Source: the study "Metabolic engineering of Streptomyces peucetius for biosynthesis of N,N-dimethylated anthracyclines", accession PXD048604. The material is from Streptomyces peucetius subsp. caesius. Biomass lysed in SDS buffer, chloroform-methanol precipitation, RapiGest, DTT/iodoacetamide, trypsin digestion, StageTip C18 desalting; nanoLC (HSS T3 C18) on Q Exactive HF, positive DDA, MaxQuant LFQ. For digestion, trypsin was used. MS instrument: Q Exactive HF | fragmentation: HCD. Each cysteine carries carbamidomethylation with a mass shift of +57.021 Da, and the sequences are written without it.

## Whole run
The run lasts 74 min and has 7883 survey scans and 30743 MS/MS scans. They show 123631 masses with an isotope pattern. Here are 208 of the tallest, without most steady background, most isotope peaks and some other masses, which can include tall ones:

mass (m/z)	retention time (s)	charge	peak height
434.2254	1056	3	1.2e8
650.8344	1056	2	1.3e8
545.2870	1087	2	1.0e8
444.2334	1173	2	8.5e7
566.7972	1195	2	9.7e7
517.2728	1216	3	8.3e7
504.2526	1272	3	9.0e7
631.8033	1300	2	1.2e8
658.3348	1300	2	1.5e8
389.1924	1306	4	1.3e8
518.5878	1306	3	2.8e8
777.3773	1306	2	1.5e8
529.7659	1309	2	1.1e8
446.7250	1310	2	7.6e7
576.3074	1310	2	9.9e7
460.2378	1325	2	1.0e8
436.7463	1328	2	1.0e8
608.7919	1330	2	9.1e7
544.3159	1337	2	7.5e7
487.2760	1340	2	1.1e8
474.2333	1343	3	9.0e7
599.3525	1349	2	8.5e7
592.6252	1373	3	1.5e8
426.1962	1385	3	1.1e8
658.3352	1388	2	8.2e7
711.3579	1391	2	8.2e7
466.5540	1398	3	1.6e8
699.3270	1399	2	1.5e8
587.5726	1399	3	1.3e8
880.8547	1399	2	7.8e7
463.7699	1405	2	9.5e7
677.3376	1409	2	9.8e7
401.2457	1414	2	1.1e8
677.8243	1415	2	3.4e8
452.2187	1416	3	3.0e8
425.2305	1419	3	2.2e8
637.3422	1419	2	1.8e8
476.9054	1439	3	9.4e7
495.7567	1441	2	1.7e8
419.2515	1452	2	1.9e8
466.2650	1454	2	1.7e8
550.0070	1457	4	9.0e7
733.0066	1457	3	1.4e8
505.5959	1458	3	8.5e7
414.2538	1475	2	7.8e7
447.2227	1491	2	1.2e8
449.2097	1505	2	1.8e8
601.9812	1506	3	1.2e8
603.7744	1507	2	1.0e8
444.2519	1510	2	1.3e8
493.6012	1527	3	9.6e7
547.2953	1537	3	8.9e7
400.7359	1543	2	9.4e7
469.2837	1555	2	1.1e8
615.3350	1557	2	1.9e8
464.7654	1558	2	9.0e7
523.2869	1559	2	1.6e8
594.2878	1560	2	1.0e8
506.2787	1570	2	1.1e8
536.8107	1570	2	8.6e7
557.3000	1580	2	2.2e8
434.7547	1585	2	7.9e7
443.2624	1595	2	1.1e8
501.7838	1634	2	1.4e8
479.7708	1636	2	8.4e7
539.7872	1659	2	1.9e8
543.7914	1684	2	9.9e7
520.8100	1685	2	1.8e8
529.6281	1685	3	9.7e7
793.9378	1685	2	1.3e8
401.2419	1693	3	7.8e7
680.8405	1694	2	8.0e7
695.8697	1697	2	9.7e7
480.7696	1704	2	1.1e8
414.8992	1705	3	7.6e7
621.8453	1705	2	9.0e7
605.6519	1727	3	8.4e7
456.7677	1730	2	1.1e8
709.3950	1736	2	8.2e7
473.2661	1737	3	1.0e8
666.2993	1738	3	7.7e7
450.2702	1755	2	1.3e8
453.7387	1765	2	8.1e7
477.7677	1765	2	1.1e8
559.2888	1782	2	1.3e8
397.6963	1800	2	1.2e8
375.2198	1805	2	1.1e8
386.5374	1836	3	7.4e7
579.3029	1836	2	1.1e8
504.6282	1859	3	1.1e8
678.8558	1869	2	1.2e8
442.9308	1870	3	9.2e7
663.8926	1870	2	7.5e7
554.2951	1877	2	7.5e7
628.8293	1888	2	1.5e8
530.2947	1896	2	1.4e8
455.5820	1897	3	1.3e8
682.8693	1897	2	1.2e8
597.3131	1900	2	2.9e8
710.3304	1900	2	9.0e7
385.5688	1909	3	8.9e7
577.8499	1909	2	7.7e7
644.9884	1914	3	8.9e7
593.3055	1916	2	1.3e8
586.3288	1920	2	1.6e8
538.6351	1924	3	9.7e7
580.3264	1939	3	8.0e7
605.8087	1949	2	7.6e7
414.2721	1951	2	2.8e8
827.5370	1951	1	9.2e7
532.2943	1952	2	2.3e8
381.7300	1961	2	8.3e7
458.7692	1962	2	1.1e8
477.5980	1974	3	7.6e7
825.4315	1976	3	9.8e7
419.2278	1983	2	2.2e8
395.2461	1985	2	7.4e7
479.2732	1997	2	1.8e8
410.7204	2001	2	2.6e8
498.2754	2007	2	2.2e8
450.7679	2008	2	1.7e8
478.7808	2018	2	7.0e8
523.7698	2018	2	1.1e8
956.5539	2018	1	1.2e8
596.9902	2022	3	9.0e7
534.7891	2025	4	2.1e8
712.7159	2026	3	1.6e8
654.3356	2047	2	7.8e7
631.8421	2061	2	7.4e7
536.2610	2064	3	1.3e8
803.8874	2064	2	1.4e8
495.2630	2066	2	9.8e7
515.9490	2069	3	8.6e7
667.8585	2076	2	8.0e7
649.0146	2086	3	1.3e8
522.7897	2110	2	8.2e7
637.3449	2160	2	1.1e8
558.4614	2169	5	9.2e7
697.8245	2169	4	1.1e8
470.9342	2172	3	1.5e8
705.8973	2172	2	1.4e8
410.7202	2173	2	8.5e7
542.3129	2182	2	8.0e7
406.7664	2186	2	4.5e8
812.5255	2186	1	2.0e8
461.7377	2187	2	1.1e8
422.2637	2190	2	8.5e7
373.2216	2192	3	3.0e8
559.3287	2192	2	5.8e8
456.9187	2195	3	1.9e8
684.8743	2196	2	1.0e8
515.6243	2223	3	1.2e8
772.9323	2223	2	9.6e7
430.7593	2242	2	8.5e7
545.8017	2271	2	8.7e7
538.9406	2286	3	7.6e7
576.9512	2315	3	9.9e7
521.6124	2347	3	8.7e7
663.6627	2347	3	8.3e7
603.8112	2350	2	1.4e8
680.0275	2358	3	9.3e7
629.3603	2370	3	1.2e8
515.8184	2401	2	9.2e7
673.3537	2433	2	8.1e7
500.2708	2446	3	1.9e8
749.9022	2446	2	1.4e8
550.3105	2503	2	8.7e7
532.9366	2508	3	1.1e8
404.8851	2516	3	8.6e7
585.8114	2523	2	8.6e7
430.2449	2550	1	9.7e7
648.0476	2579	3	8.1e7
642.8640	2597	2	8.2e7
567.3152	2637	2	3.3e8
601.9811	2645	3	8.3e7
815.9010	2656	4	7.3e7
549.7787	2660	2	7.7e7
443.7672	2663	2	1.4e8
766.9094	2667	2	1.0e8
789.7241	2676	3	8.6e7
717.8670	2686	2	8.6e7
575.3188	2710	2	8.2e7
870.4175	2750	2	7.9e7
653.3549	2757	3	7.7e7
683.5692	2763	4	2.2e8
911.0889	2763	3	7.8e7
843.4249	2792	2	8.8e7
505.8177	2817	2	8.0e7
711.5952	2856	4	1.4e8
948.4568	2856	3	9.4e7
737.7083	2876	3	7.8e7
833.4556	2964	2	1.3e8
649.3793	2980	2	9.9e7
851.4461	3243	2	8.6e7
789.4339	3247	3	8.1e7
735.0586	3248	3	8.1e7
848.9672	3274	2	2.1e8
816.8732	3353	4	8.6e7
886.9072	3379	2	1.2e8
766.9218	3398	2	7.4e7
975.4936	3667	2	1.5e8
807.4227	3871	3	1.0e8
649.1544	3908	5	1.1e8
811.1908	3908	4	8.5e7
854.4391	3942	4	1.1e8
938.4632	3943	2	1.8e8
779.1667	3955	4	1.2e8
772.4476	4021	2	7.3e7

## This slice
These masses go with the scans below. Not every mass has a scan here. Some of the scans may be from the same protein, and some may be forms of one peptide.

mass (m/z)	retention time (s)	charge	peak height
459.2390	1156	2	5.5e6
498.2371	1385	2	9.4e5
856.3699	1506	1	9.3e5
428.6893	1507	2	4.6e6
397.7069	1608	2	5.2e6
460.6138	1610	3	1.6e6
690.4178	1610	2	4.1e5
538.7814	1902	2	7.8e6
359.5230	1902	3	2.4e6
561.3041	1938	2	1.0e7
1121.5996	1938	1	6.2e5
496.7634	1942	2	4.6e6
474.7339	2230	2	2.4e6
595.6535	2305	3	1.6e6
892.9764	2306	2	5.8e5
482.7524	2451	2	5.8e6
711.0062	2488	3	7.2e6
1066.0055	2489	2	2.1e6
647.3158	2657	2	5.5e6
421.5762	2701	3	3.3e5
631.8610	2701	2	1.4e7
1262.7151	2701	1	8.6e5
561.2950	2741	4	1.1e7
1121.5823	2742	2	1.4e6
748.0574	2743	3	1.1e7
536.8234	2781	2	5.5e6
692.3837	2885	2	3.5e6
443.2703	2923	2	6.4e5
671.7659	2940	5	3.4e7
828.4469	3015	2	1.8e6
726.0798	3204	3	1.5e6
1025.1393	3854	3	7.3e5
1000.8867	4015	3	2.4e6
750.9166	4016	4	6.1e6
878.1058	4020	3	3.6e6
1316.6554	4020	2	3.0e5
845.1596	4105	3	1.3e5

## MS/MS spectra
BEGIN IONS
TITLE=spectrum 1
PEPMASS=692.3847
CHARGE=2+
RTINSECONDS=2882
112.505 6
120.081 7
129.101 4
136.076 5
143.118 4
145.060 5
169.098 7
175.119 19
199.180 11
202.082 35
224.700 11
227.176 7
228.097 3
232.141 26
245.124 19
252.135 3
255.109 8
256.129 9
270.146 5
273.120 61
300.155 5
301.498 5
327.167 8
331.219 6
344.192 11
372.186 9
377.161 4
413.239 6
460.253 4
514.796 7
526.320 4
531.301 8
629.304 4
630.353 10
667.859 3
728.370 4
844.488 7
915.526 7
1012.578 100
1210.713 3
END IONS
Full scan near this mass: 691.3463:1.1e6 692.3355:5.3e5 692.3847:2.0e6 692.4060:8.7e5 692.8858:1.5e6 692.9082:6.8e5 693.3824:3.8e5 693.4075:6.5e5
Putative peptide: not identified

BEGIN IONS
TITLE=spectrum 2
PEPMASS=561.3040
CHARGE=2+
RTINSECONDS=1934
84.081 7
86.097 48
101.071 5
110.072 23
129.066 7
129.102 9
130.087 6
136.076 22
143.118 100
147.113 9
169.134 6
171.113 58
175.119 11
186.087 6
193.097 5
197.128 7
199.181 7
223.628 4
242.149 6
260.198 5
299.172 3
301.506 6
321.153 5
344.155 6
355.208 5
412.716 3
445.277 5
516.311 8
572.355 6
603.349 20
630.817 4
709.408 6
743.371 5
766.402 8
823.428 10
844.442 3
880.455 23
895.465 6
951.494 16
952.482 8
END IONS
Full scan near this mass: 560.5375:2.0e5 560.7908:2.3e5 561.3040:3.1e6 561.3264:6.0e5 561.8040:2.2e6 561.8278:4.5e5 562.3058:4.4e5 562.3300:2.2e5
Putative peptide: GLAGGYSANALK (99%)
Protein: ATP synthase gamma chain (atpG, A0ABY6IES3)
Matched peaks: 84.081 (imm K-17), 86.097 (imm L/I), 101.071 (internal-AG-28), 129.066 (internal-AG), 129.102 (y_1-18), 130.087 (y_1-17), 136.076 (imm Y), 143.118 (a_2), 147.113 (y_1), 171.113 (b_2), 186.087 (internal-AN), 242.149 (b_3), 260.198 (y_2), 299.172 (b_4), 344.155 (internal-SANA), 445.277 (y_4), 516.311 (y_5), 603.349 (y_6), 766.402 (y_7), 823.428 (y_8), 880.455 (y_9), 951.494 (y_10)

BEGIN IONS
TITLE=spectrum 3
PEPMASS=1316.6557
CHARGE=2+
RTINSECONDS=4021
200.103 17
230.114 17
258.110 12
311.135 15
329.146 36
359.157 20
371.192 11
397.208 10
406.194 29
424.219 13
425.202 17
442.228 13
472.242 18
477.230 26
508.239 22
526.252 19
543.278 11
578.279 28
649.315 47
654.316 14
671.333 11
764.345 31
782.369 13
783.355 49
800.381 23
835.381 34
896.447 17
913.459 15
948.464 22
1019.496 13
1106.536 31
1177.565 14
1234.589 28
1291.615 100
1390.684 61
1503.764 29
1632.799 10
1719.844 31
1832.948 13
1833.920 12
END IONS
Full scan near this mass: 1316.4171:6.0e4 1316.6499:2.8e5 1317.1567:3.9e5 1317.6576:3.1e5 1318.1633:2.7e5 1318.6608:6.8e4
Putative peptide: QAEITQEISEIVGGASALADATAGSDK (99%)
Protein: ATP synthase gamma chain (atpG, A0ABY6IES3)
Matched peaks: 200.103 (b_2), 230.114 (internal-TQ), 258.110 (internal-QE), 311.135 (b_3-18), 329.146 (b_3), 359.157 (internal-TQE), 371.192 (internal-QEI), 406.194 (y_4), 424.219 (b_4-18), 425.202 (b_4-17), 442.228 (b_4), 472.242 (internal-EITQ), 477.230 (y_5), 526.252 (b_5-17), 543.278 (b_5), 578.279 (y_6), 649.315 (y_7), 654.316 (b_6-17), 671.333 (b_6), 764.345 (y_8), 782.369 (b_7-18), 783.355 (b_7-17), 800.381 (b_7), 835.381 (y_9), 896.447 (b_8-17), 913.459 (b_8), 948.464 (y_10), 1019.496 (y_11), 1106.536 (y_12), 1177.565 (y_13), 1234.589 (y_14), 1291.615 (y_15), 1390.684 (y_16), 1503.764 (y_17), 1632.799 (y_18), 1719.844 (y_19)

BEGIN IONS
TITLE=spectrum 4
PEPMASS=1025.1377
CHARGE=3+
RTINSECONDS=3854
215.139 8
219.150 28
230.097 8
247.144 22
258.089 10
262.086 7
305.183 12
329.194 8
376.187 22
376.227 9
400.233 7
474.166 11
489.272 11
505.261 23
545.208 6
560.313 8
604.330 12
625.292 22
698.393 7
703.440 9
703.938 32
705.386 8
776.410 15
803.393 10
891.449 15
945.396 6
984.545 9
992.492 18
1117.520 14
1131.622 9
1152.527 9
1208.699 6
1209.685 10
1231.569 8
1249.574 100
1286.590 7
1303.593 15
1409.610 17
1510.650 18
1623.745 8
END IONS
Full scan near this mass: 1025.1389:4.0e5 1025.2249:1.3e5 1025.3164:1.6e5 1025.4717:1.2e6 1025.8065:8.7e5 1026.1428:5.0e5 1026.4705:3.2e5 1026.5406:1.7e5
Putative peptide: FVELAGDAAENWFLTCPCTDATVEAGTK (99%)
Matched peaks: 215.139 (internal-LT), 219.150 (a_2), 230.097 (internal-CP-28), 247.144 (b_2), 258.089 (internal-CP), 262.086 (internal-TC), 305.183 (y_3), 376.187 (b_3), 474.166 (internal-PCTD), 489.272 (b_4), 505.261 (y_5), 545.208 (internal-PCTDA), 560.313 (b_5), 604.330 (y_6), 625.292 (y_12^2), 705.386 (y_7), 776.410 (y_8), 803.393 (b_8), 891.449 (y_9), 992.492 (y_10), 1117.520 (b_11), 1152.527 (y_11), 1231.569 (y_12-18), 1249.574 (y_12), 1286.590 (b_12-17), 1303.593 (b_12), 1409.610 (y_13), 1510.650 (y_14), 1623.745 (y_15)

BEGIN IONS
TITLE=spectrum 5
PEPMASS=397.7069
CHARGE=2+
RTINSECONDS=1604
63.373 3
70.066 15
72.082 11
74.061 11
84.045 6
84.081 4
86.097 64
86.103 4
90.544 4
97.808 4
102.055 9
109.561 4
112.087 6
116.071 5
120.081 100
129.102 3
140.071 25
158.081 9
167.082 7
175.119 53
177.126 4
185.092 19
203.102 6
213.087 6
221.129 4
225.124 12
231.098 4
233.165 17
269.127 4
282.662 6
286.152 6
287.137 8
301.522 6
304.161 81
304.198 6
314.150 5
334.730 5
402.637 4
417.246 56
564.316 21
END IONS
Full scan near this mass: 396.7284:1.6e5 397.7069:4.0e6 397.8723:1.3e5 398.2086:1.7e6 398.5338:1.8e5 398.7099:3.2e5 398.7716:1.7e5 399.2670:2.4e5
Putative peptide: unidentified

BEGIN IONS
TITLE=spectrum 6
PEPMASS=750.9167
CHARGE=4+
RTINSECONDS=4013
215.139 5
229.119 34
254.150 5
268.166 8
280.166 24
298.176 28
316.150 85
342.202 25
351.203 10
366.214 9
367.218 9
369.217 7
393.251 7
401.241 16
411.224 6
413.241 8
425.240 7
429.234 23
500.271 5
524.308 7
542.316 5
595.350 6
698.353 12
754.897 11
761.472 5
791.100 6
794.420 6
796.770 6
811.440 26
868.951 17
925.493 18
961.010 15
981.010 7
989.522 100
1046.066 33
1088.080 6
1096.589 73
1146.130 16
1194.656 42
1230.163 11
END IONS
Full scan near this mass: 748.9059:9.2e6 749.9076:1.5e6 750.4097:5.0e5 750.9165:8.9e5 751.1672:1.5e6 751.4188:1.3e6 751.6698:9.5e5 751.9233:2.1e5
Putative peptide: TVDLIAPVTIGALDLIASGRTEFTKQDR (99%)
Matched peaks: 215.139 (internal-TI), 229.119 (internal-DL), 268.166 (internal-APV), 280.166 (internal-PVT-18), 298.176 (internal-PVT), 316.150 (b_3), 342.202 (internal-DLI), 369.217 (internal-APVT), 401.241 (a_4), 411.224 (b_4-18), 413.241 (internal-DLIA), 429.234 (b_4), 524.308 (b_5-18), 542.316 (b_5), 595.350 (b_6-18), 698.353 (y_12^2), 754.897 (y_13^2), 794.420 (y_6), 796.770 (y_22^3), 811.440 (y_14^2), 868.951 (y_15^2), 925.493 (y_16^2), 961.010 (y_17^2), 981.010 (y_18-17^2), 989.522 (y_18^2), 1046.066 (y_19^2), 1088.080 (y_20-17^2), 1096.589 (y_20^2), 1146.130 (y_21^2), 1194.656 (y_22^2), 1230.163 (y_23^2)

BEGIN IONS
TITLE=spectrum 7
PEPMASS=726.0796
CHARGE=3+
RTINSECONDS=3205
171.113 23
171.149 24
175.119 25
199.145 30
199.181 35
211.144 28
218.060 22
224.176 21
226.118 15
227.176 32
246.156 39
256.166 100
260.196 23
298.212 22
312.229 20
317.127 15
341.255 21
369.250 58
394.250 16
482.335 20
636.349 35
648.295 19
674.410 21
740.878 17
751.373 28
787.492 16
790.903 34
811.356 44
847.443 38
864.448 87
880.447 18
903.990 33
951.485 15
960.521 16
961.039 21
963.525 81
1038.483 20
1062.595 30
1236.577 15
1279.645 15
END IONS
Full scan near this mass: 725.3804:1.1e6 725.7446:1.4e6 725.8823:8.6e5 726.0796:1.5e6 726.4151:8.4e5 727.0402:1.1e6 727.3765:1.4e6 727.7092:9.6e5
Putative peptide: AAILLITSDRGLAGGYSANALK isolated at M+1 (90%)
Protein: ATP synthase gamma chain (atpG, A0ABY6IES3)
Matched peaks: 256.166 (b_3), 260.196 (y_2), 298.212 (internal-AIL), 341.255 (a_4), 369.250 (b_4), 482.335 (b_5), 790.903 (y_16^2), 847.443 (y_17^2), 880.447 (y_9), 903.990 (y_18^2), 951.485 (y_10), 960.521 (y_19^2)

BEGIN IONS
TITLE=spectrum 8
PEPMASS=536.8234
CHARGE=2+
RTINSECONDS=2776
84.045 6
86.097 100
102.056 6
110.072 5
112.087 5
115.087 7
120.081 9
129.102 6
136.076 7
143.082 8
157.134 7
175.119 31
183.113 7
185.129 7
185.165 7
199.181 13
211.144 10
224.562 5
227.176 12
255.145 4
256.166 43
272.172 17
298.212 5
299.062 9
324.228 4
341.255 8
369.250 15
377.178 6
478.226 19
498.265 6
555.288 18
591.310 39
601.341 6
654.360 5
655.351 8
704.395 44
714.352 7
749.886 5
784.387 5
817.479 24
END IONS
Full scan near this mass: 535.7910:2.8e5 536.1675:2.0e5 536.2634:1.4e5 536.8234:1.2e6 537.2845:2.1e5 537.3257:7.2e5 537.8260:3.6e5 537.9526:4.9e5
Putative peptide: AAILLITSDR (99%)
Protein: ATP synthase gamma chain (atpG, A0ABY6IES3)
Matched peaks: 86.097 (imm L/I), 112.087 (imm R-17), 115.087 (a_2), 143.082 (b_2), 157.134 (internal-AI-28), 175.119 (y_1), 185.129 (internal-AI), 199.181 (internal-IL-28), 227.176 (internal-IL), 256.166 (b_3), 298.212 (internal-AIL), 341.255 (a_4), 369.250 (b_4), 377.178 (y_3), 478.226 (y_4), 591.310 (y_5), 704.395 (y_6), 817.479 (y_7)

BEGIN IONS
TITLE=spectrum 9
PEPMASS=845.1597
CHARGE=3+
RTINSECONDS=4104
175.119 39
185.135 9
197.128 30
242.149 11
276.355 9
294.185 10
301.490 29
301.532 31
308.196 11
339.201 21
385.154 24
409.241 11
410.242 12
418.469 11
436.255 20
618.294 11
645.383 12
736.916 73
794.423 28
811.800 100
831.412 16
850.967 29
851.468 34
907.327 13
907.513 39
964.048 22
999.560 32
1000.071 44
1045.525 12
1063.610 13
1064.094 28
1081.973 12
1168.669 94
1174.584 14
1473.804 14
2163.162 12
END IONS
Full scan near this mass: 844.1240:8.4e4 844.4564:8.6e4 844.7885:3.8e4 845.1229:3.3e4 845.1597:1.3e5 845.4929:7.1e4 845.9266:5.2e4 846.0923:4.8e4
Putative peptide: VPPLQALLIDGTTGLVVAESAVGRR isolated at M+1 (90%)
Matched peaks: 175.119 (y_1), 197.128 (b_2), 242.149 (internal-LQ), 294.185 (b_3), 308.196 (internal-PPL), 339.201 (internal-PLQ), 410.242 (internal-PLQA), 436.255 (internal-PPLQ), 645.383 (y_6), 736.916 (y_15^2), 794.423 (y_16^2), 811.800 (y_24^3), 850.967 (y_17^2), 851.468 (y_17^2+i), 907.513 (y_18^2), 964.048 (y_19^2), 999.560 (y_20^2), 1063.610 (y_21^2), 1168.669 (y_23^2)

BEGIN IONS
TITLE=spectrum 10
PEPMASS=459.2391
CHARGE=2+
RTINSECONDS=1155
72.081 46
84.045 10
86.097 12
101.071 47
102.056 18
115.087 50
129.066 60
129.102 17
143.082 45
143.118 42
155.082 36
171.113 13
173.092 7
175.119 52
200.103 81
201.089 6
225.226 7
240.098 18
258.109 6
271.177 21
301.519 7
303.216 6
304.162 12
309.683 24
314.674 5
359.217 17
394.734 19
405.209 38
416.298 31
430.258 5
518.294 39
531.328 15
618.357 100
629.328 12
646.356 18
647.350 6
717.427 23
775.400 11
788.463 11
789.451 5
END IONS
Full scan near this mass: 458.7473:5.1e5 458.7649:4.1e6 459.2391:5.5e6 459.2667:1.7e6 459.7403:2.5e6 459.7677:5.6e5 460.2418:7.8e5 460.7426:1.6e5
Putative peptide: AAEQLTER (99%)
Protein: ATP synthase gamma chain (atpG, A0ABY6IES3)
Matched peaks: 84.045 (imm E-18), 86.097 (imm L/I), 101.071 (imm Q), 102.056 (imm E), 115.087 (a_2), 143.082 (b_2), 175.119 (y_1), 304.162 (y_2), 314.674 (y_5-18^2), 405.209 (y_3), 518.294 (y_4), 629.328 (y_5-17), 646.356 (y_5), 775.400 (y_6)

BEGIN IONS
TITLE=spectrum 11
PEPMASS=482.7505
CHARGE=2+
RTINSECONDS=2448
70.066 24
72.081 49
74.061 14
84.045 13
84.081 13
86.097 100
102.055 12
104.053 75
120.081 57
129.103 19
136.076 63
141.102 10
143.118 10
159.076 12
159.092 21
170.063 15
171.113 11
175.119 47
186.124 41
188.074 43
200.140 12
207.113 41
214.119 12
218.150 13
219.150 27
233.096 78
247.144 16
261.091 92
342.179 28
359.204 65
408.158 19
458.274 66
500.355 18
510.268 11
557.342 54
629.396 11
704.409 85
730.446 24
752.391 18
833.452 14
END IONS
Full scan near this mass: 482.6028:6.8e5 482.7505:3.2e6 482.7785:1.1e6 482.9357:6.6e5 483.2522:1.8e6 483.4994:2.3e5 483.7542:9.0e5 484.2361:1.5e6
Putative peptide: MEFVVPSR (99%)
Matched peaks: 70.066 (imm P), 72.081 (imm V), 84.045 (imm E-18), 102.055 (imm E), 104.053 (imm M), 120.081 (imm F), 175.119 (y_1), 219.150 (internal-FV-28), 233.096 (a_2), 247.144 (internal-FV), 261.091 (b_2), 342.179 (y_3-17), 359.204 (y_3), 408.158 (b_3), 458.274 (y_4), 557.342 (y_5), 704.409 (y_6), 833.452 (y_7)

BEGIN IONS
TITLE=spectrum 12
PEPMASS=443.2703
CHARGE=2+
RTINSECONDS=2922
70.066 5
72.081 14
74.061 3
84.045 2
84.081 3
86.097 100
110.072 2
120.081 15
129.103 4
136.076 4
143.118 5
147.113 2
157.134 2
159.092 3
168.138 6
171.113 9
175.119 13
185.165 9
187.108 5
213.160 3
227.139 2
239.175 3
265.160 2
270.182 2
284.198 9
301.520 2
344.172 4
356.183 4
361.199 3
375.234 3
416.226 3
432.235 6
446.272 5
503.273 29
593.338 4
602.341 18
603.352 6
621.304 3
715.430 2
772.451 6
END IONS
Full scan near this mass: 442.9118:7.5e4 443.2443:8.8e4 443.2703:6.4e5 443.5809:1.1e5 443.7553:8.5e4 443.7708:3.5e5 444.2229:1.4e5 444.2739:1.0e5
Putative peptide: LGLVAAWR (99%)
Matched peaks: 72.081 (imm V), 86.097 (imm L/I), 143.118 (a_2), 159.092 (imm W), 171.113 (b_2), 175.119 (y_1), 185.165 (internal-LV-28), 213.160 (internal-LV), 270.182 (internal-GLV), 284.198 (b_3), 344.172 (y_2-17), 361.199 (y_2), 432.235 (y_3), 503.273 (y_4), 602.341 (y_5), 715.430 (y_6), 772.451 (y_7)

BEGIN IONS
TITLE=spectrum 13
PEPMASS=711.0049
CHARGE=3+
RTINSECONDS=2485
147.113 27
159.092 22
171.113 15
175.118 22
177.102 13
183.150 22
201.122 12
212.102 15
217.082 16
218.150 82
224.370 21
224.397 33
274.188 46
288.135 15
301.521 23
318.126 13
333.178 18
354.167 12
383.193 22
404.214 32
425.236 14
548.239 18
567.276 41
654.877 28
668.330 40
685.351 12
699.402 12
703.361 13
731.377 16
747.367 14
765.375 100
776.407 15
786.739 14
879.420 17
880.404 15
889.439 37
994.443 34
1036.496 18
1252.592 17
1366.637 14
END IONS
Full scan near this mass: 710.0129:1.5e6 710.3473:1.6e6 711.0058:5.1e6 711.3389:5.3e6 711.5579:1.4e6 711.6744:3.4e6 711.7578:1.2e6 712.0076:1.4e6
Putative peptide: KVTESWTGFTDNPTYADAK (99%)
Protein: ATP synthase gamma chain (atpG, A0ABY6IES3)
Matched peaks: 147.113 (y_1), 159.092 (imm W), 201.122 (y_2-17), 212.102 (internal-NP), 217.082 (internal-ES), 218.150 (y_2), 288.135 (internal-WT), 333.178 (y_3), 383.193 (y_7^2), 404.214 (y_4), 548.239 (internal-PTYAD), 567.276 (y_5), 668.330 (y_6), 731.377 (b_6), 747.367 (y_7-18), 765.375 (y_7), 879.420 (y_8), 889.439 (b_8), 994.443 (y_9), 1036.496 (b_9), 1252.592 (b_11), 1366.637 (b_12)

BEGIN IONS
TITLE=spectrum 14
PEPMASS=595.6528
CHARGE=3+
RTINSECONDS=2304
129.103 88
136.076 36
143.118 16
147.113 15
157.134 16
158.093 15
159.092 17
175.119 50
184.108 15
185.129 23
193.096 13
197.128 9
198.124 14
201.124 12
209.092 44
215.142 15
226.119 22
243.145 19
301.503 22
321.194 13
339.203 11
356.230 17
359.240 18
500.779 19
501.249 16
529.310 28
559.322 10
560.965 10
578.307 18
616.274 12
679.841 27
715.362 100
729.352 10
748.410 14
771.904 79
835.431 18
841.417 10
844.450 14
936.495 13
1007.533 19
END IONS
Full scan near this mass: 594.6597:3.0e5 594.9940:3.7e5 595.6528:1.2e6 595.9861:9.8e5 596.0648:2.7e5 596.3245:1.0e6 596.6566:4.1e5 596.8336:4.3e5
Putative peptide: NKLAGWDRGEVAELAR (99%)
Matched peaks: 157.134 (internal-LA-28), 158.093 (y_1-17), 159.092 (imm W), 175.119 (y_1), 185.129 (internal-LA), 226.119 (b_2-17), 243.145 (b_2), 339.203 (b_3-17), 356.230 (b_3), 359.240 (y_3), 500.779 (y_9^2), 559.322 (y_5), 679.841 (y_12^2), 715.362 (y_13^2), 771.904 (y_14^2), 844.450 (y_8)

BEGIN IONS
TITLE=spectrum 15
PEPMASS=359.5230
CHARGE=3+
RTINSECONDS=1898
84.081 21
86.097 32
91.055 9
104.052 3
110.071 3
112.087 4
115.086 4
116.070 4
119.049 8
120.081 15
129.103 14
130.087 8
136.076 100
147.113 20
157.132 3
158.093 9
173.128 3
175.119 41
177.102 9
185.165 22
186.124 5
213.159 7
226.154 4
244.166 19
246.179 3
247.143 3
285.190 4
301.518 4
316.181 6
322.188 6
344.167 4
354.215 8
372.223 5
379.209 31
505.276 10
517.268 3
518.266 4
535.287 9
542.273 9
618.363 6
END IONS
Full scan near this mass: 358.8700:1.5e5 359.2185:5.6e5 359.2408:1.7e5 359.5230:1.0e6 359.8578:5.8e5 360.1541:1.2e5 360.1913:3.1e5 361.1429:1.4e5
Putative peptide: KGVSYYGFR (99%)
Protein: ATP synthase gamma chain (atpG, A0ABY6IES3)
Matched peaks: 84.081 (imm K-17), 112.087 (imm R-17), 120.081 (imm F), 136.076 (imm Y), 158.093 (y_1-17), 175.119 (y_1), 186.124 (b_2), 285.190 (b_3), 322.188 (y_2), 354.215 (b_4-18), 372.223 (b_4), 379.209 (y_3), 518.266 (b_5-17), 535.287 (b_5), 542.273 (y_4)

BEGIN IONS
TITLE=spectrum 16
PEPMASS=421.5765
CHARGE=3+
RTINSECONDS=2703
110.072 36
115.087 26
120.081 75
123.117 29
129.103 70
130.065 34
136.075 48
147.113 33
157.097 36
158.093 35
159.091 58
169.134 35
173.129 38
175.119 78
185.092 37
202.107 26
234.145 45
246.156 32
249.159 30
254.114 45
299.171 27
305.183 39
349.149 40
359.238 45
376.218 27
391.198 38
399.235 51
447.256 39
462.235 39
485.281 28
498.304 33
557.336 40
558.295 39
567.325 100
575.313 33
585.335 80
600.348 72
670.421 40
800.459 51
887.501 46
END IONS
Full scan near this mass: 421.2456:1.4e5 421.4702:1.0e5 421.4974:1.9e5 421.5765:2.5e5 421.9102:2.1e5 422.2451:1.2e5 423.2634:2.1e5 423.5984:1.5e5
Putative peptide: IYNALLQAAASK (99%)
Protein: ATP synthase gamma chain (atpG, A0ABY6IES3)
Matched peaks: 129.103 (y_1-18), 136.075 (imm Y), 147.113 (y_1), 234.145 (y_2), 249.159 (a_2), 299.171 (internal-NAL), 305.183 (y_3), 349.149 (internal-YNA), 376.218 (y_4), 391.198 (b_3), 447.256 (y_5), 462.235 (b_4), 558.295 (b_5-17), 575.313 (b_5), 887.501 (b_8)

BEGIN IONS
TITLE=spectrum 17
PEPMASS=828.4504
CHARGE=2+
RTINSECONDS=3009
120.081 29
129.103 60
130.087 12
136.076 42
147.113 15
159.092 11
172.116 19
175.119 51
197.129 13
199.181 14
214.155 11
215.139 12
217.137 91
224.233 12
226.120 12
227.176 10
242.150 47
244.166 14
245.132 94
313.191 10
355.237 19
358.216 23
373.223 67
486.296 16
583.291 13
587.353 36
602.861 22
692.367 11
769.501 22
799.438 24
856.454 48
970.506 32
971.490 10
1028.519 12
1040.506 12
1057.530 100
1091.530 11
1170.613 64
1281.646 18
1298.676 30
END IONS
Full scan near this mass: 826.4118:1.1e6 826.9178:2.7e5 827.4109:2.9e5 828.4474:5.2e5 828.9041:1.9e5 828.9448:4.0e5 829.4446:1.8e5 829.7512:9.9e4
Putative peptide: MLIQLSNGPDTLPTR (90%)
Matched peaks: 175.119 (y_1), 197.129 (internal-TL-18), 199.181 (internal-LI-28), 214.155 (internal-IQ-28), 215.139 (internal-TL), 217.137 (a_2), 227.176 (internal-LI), 242.150 (internal-IQ), 245.132 (b_2), 355.237 (internal-LIQ), 358.216 (b_3), 373.223 (y_3), 587.353 (y_5), 799.438 (y_7), 856.454 (y_8), 970.506 (y_9), 1040.506 (y_10-17), 1057.530 (y_10), 1170.613 (y_11), 1281.646 (y_12-17), 1298.676 (y_12)

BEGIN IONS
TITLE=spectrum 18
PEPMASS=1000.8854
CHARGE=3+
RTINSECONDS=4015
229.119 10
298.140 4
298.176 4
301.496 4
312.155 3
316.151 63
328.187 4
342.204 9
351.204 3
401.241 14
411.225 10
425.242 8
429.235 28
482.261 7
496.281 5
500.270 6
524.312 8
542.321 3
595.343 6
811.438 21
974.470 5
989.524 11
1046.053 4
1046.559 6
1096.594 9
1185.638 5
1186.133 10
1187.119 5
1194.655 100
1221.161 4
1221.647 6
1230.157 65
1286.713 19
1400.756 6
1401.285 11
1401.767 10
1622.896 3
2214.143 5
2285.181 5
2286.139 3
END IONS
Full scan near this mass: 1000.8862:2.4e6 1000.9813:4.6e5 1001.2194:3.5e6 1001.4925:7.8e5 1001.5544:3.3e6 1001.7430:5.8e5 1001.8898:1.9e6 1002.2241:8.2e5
The same neutral mass as scan 6, in a different charge state and at about the same time. The peaks in common include that scan's b_4, b_5, y_14^2, y_18^2, y_19^2, y_20^2, y_22^2 and y_23^2.
Putative peptide: TVDLIAPVTIGALDLIASGRTEFTKQDR (90%)
Matched peaks: 229.119 (internal-DL), 298.140 (b_3-18), 298.176 (internal-PVT), 316.151 (b_3), 328.187 (internal-VDL), 342.204 (internal-DLI), 401.241 (a_4), 411.225 (b_4-18), 429.235 (b_4), 524.312 (b_5-18), 542.321 (b_5), 595.343 (b_6-18), 811.438 (y_14^2), 989.524 (y_18^2), 1046.053 (y_19^2), 1046.559 (y_19^2+i), 1096.594 (y_20^2), 1185.638 (y_22-18^2), 1186.133 (y_22-17^2), 1194.655 (y_22^2), 1221.161 (y_23-18^2), 1221.647 (y_23-17^2), 1230.157 (y_23^2), 1286.713 (y_24^2), 1400.756 (y_26^2)

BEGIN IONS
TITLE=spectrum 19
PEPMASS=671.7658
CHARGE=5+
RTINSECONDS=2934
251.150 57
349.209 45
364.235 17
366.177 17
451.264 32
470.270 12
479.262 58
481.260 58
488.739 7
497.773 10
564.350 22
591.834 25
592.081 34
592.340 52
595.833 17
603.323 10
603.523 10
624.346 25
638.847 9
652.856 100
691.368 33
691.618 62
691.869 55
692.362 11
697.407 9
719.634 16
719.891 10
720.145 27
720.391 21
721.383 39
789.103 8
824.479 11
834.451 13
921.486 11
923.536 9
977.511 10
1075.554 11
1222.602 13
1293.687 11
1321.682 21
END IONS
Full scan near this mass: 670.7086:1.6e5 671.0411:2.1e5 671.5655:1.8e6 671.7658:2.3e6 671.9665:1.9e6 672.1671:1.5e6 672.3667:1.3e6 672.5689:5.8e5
Putative peptide: unknown

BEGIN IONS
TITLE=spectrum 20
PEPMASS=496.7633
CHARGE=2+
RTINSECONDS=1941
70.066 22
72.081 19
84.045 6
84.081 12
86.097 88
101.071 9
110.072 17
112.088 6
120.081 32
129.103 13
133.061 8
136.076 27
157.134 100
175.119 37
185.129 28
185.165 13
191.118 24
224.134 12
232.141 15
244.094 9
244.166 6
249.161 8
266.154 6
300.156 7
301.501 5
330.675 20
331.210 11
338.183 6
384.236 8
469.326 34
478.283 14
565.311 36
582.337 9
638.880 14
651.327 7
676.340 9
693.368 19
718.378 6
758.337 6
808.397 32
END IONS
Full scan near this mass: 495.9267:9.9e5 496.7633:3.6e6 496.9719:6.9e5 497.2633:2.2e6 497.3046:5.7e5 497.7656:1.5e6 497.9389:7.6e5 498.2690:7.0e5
Putative peptide: ALDQSFVGR (99%)
Protein: UPF0336 protein OGH68_21630 (OGH68_21630, A0ABY6ICV5)
Matched peaks: 72.081 (imm V), 84.045 (imm Q-17), 86.097 (imm L/I), 101.071 (imm Q), 112.088 (imm R-17), 120.081 (imm F), 157.134 (a_2), 175.119 (y_1), 185.129 (b_2), 232.141 (y_2), 244.094 (internal-DQ), 300.156 (b_3), 331.210 (y_3), 338.183 (y_6-18^2), 478.283 (y_4), 565.311 (y_5), 676.340 (y_6-17), 693.368 (y_6), 808.397 (y_7)

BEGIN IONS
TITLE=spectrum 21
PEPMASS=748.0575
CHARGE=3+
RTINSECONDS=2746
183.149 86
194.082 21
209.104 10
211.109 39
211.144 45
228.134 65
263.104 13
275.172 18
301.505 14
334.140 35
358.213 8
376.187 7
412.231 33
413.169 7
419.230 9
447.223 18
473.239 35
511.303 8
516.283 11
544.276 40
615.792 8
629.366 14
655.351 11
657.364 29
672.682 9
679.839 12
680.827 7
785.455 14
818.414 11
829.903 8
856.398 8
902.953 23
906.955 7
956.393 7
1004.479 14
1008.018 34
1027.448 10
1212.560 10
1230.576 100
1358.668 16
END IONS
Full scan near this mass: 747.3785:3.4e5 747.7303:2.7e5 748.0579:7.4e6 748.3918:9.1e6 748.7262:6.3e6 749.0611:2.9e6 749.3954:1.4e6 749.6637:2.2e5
Putative peptide: VQPIFDALKPEGEYGSVHAGK (99%)
Matched peaks: 183.149 (internal-PI-28), 209.104 (internal-HA), 211.109 (b_2-17), 211.144 (internal-PI), 228.134 (b_2), 263.104 (internal-FD), 275.172 (y_3), 334.140 (internal-FDA), 358.213 (internal-PIF), 376.187 (internal-IFD), 412.231 (y_4), 413.169 (internal-PEGE), 447.223 (internal-IFDA), 473.239 (internal-PIFD), 511.303 (y_5), 544.276 (internal-PIFDA), 615.792 (y_12^2), 655.351 (y_7), 657.364 (internal-PIFDAL), 679.839 (y_13^2), 818.414 (y_8), 902.953 (y_17^2), 906.955 (b_17-18^2), 1004.479 (y_10), 1008.018 (y_19^2), 1212.560 (y_12-18), 1230.576 (y_12), 1358.668 (y_13)

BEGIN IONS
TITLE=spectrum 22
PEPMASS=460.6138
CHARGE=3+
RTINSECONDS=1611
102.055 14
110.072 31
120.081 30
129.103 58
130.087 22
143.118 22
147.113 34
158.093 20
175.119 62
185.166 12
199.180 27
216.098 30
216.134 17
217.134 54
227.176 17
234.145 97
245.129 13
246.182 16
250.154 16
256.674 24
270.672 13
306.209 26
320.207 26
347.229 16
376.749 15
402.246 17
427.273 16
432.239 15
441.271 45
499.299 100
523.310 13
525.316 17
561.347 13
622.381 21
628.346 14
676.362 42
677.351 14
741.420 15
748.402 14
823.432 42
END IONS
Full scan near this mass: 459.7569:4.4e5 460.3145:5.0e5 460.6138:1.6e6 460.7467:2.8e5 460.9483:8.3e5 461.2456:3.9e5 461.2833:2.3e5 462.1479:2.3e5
Putative peptide: RRGAVVIEPAVGR (99%)
Matched peaks: 102.055 (imm E), 158.093 (y_1-17), 175.119 (y_1), 250.154 (y_5^2), 270.672 (b_5^2), 320.207 (b_6^2), 376.749 (b_7^2), 402.246 (y_4), 441.271 (b_4), 499.299 (y_5), 523.310 (b_5-17), 525.316 (b_10^2), 622.381 (b_6-17), 628.346 (y_6), 741.420 (y_7)

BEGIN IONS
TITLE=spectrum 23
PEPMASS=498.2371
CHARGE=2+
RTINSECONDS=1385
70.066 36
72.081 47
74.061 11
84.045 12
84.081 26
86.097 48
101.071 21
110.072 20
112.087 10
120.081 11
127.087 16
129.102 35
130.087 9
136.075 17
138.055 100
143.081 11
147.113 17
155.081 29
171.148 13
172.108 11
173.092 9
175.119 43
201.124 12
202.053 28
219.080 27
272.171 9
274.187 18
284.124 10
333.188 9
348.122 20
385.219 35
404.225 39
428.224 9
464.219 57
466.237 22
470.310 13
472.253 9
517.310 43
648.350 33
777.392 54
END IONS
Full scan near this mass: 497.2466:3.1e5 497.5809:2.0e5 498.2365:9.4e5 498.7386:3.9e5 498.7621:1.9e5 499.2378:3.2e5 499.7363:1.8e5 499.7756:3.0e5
Putative peptide: AM(+15.99)EMIAASR (99%)
Protein: ATP synthase gamma chain (atpG, A0ABY6IES3)
Matched peaks: 84.045 (imm E-18), 86.097 (imm L/I), 112.087 (imm R-17), 155.081 (b_2-64), 175.119 (y_1), 219.080 (b_2), 284.124 (b_3-64), 333.188 (y_3), 348.122 (b_3), 404.225 (y_4), 466.237 (precursor-64^2), 517.310 (y_5), 648.350 (y_6), 777.392 (y_7)

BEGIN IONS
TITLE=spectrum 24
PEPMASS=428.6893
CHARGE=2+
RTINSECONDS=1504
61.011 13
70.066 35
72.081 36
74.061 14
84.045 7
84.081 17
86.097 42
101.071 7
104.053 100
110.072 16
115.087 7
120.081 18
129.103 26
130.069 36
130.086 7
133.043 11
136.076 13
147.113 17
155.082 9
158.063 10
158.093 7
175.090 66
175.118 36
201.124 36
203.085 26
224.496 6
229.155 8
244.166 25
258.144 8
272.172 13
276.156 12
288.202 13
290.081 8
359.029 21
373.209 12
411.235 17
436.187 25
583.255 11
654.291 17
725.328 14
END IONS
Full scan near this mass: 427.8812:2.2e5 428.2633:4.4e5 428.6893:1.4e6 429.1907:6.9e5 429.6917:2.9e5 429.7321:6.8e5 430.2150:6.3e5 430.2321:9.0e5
Putative peptide: MAAFCEK (99%)
Matched peaks: 84.045 (imm E-18), 84.081 (imm K-17), 104.053 (imm M), 120.081 (imm F), 129.103 (y_1-18), 130.086 (y_1-17), 133.043 (imm C(cam)), 147.113 (y_1), 175.090 (a_2), 203.085 (b_2), 258.144 (y_2-18), 276.156 (y_2), 436.187 (y_3), 583.255 (y_4), 654.291 (y_5), 725.328 (y_6)

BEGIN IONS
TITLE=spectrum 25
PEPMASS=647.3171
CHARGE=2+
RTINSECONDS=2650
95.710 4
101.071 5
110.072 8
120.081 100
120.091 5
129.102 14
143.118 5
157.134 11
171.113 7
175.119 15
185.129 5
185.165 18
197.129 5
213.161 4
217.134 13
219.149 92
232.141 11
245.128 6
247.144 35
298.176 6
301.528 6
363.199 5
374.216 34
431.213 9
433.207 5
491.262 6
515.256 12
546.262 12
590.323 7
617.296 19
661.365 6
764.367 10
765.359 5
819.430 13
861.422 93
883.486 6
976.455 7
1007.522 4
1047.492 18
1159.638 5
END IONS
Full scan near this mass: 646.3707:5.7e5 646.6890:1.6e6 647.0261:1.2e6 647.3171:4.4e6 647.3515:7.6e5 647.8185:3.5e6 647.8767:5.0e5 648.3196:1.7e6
Putative peptide: FVADPFAGDAGAR (99%)
Matched peaks: 120.081 (imm F), 143.118 (internal-VA-28), 171.113 (internal-VA), 175.119 (y_1), 217.134 (internal-PF-28), 219.149 (a_2), 245.128 (internal-PF), 247.144 (b_2), 374.216 (y_4), 431.213 (y_9^2), 433.207 (b_4), 546.262 (y_6), 617.296 (y_7), 764.367 (y_8), 861.422 (y_9), 976.455 (y_10), 1047.492 (y_11)

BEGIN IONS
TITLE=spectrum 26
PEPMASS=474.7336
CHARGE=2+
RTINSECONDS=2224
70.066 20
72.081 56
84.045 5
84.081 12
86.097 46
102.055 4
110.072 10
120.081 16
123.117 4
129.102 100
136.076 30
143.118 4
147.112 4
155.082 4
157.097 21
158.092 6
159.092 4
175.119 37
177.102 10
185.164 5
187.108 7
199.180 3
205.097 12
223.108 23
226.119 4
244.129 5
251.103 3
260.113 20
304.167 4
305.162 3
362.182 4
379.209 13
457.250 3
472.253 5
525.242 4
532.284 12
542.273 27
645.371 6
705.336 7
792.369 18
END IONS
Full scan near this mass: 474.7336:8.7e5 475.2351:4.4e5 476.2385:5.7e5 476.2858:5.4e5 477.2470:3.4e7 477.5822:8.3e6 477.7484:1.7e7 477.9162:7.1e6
Against scan 15, the neutral mass is about 128.09 Da lighter. Shared peaks include that scan's y_1, y_3 and y_4. Moved by the same mass: that scan's b_3 to 157.097 (b_2 here), b_4 to 244.129 (b_3 here).
Putative peptide: GVSYYGFR (99%)
Protein: ATP synthase gamma chain (atpG, A0ABY6IES3)
Matched peaks: 72.081 (imm V), 120.081 (imm F), 129.102 (a_2), 136.076 (imm Y), 157.097 (b_2), 158.092 (y_1-17), 175.119 (y_1), 177.102 (internal-GF-28), 187.108 (internal-VS), 205.097 (internal-GF), 223.108 (internal-SY-28), 226.119 (b_3-18), 244.129 (b_3), 251.103 (internal-SY), 305.162 (y_2-17), 362.182 (y_3-17), 379.209 (y_3), 525.242 (y_4-17), 542.273 (y_4), 705.336 (y_5), 792.369 (y_6)

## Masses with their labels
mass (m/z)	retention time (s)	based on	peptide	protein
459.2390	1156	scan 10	AAEQLTER	atpG
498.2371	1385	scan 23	AM(+15.99)EMIAASR	atpG
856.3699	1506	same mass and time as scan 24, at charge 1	MAAFCEK	-
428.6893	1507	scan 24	MAAFCEK	-
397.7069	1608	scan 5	unlabelled	-
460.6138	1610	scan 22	RRGAVVIEPAVGR	-
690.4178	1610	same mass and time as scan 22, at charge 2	RRGAVVIEPAVGR	-
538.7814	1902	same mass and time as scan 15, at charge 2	KGVSYYGFR	atpG
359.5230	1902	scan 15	KGVSYYGFR	atpG
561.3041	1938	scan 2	GLAGGYSANALK	atpG
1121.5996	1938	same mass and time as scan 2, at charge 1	GLAGGYSANALK	atpG
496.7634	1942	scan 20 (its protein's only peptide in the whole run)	ALDQSFVGR	UPF0336 protein OGH68_21630 (A0ABY6ICV5) (rests on one peptide)
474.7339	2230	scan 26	GVSYYGFR	atpG
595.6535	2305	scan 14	NKLAGWDRGEVAELAR	-
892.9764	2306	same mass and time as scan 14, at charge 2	NKLAGWDRGEVAELAR	-
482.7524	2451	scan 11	MEFVVPSR	-
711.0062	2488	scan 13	KVTESWTGFTDNPTYADAK	atpG
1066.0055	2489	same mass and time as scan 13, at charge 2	KVTESWTGFTDNPTYADAK	atpG
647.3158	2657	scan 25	FVADPFAGDAGAR	-
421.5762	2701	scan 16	IYNALLQAAASK	atpG
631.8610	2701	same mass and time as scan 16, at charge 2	IYNALLQAAASK	atpG
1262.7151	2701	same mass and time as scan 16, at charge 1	IYNALLQAAASK	atpG
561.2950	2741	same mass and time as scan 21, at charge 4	VQPIFDALKPEGEYGSVHAGK	-
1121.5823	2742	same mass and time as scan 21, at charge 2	VQPIFDALKPEGEYGSVHAGK	-
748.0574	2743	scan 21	VQPIFDALKPEGEYGSVHAGK	-
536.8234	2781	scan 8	AAILLITSDR	atpG
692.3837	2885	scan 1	unlabelled	-
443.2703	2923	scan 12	LGLVAAWR	-
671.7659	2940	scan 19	unlabelled	-
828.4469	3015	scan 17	MLIQLSNGPDTLPTR	-
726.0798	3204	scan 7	AAILLITSDRGLAGGYSANALK isolated at M+1	atpG
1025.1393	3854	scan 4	FVELAGDAAENWFLTCPCTDATVEAGTK	-
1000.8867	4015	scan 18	TVDLIAPVTIGALDLIASGRTEFTKQDR	-
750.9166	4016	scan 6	TVDLIAPVTIGALDLIASGRTEFTKQDR	-
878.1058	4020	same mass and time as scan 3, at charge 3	QAEITQEISEIVGGASALADATAGSDK	atpG
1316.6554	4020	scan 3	QAEITQEISEIVGGASALADATAGSDK	atpG
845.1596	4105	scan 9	VPPLQALLIDGTTGLVVAESAVGRR isolated at M+1	-

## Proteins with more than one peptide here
- Scans 2, 3, 7, 8, 10, 13, 15, 16, 23 and 26: 10 peptides of ATP synthase gamma chain (atpG, A0ABY6IES3). These scans cover residues 24-32, 77-106, 122-130, 133-151, 237-248 and 279-305 of its 305 residues.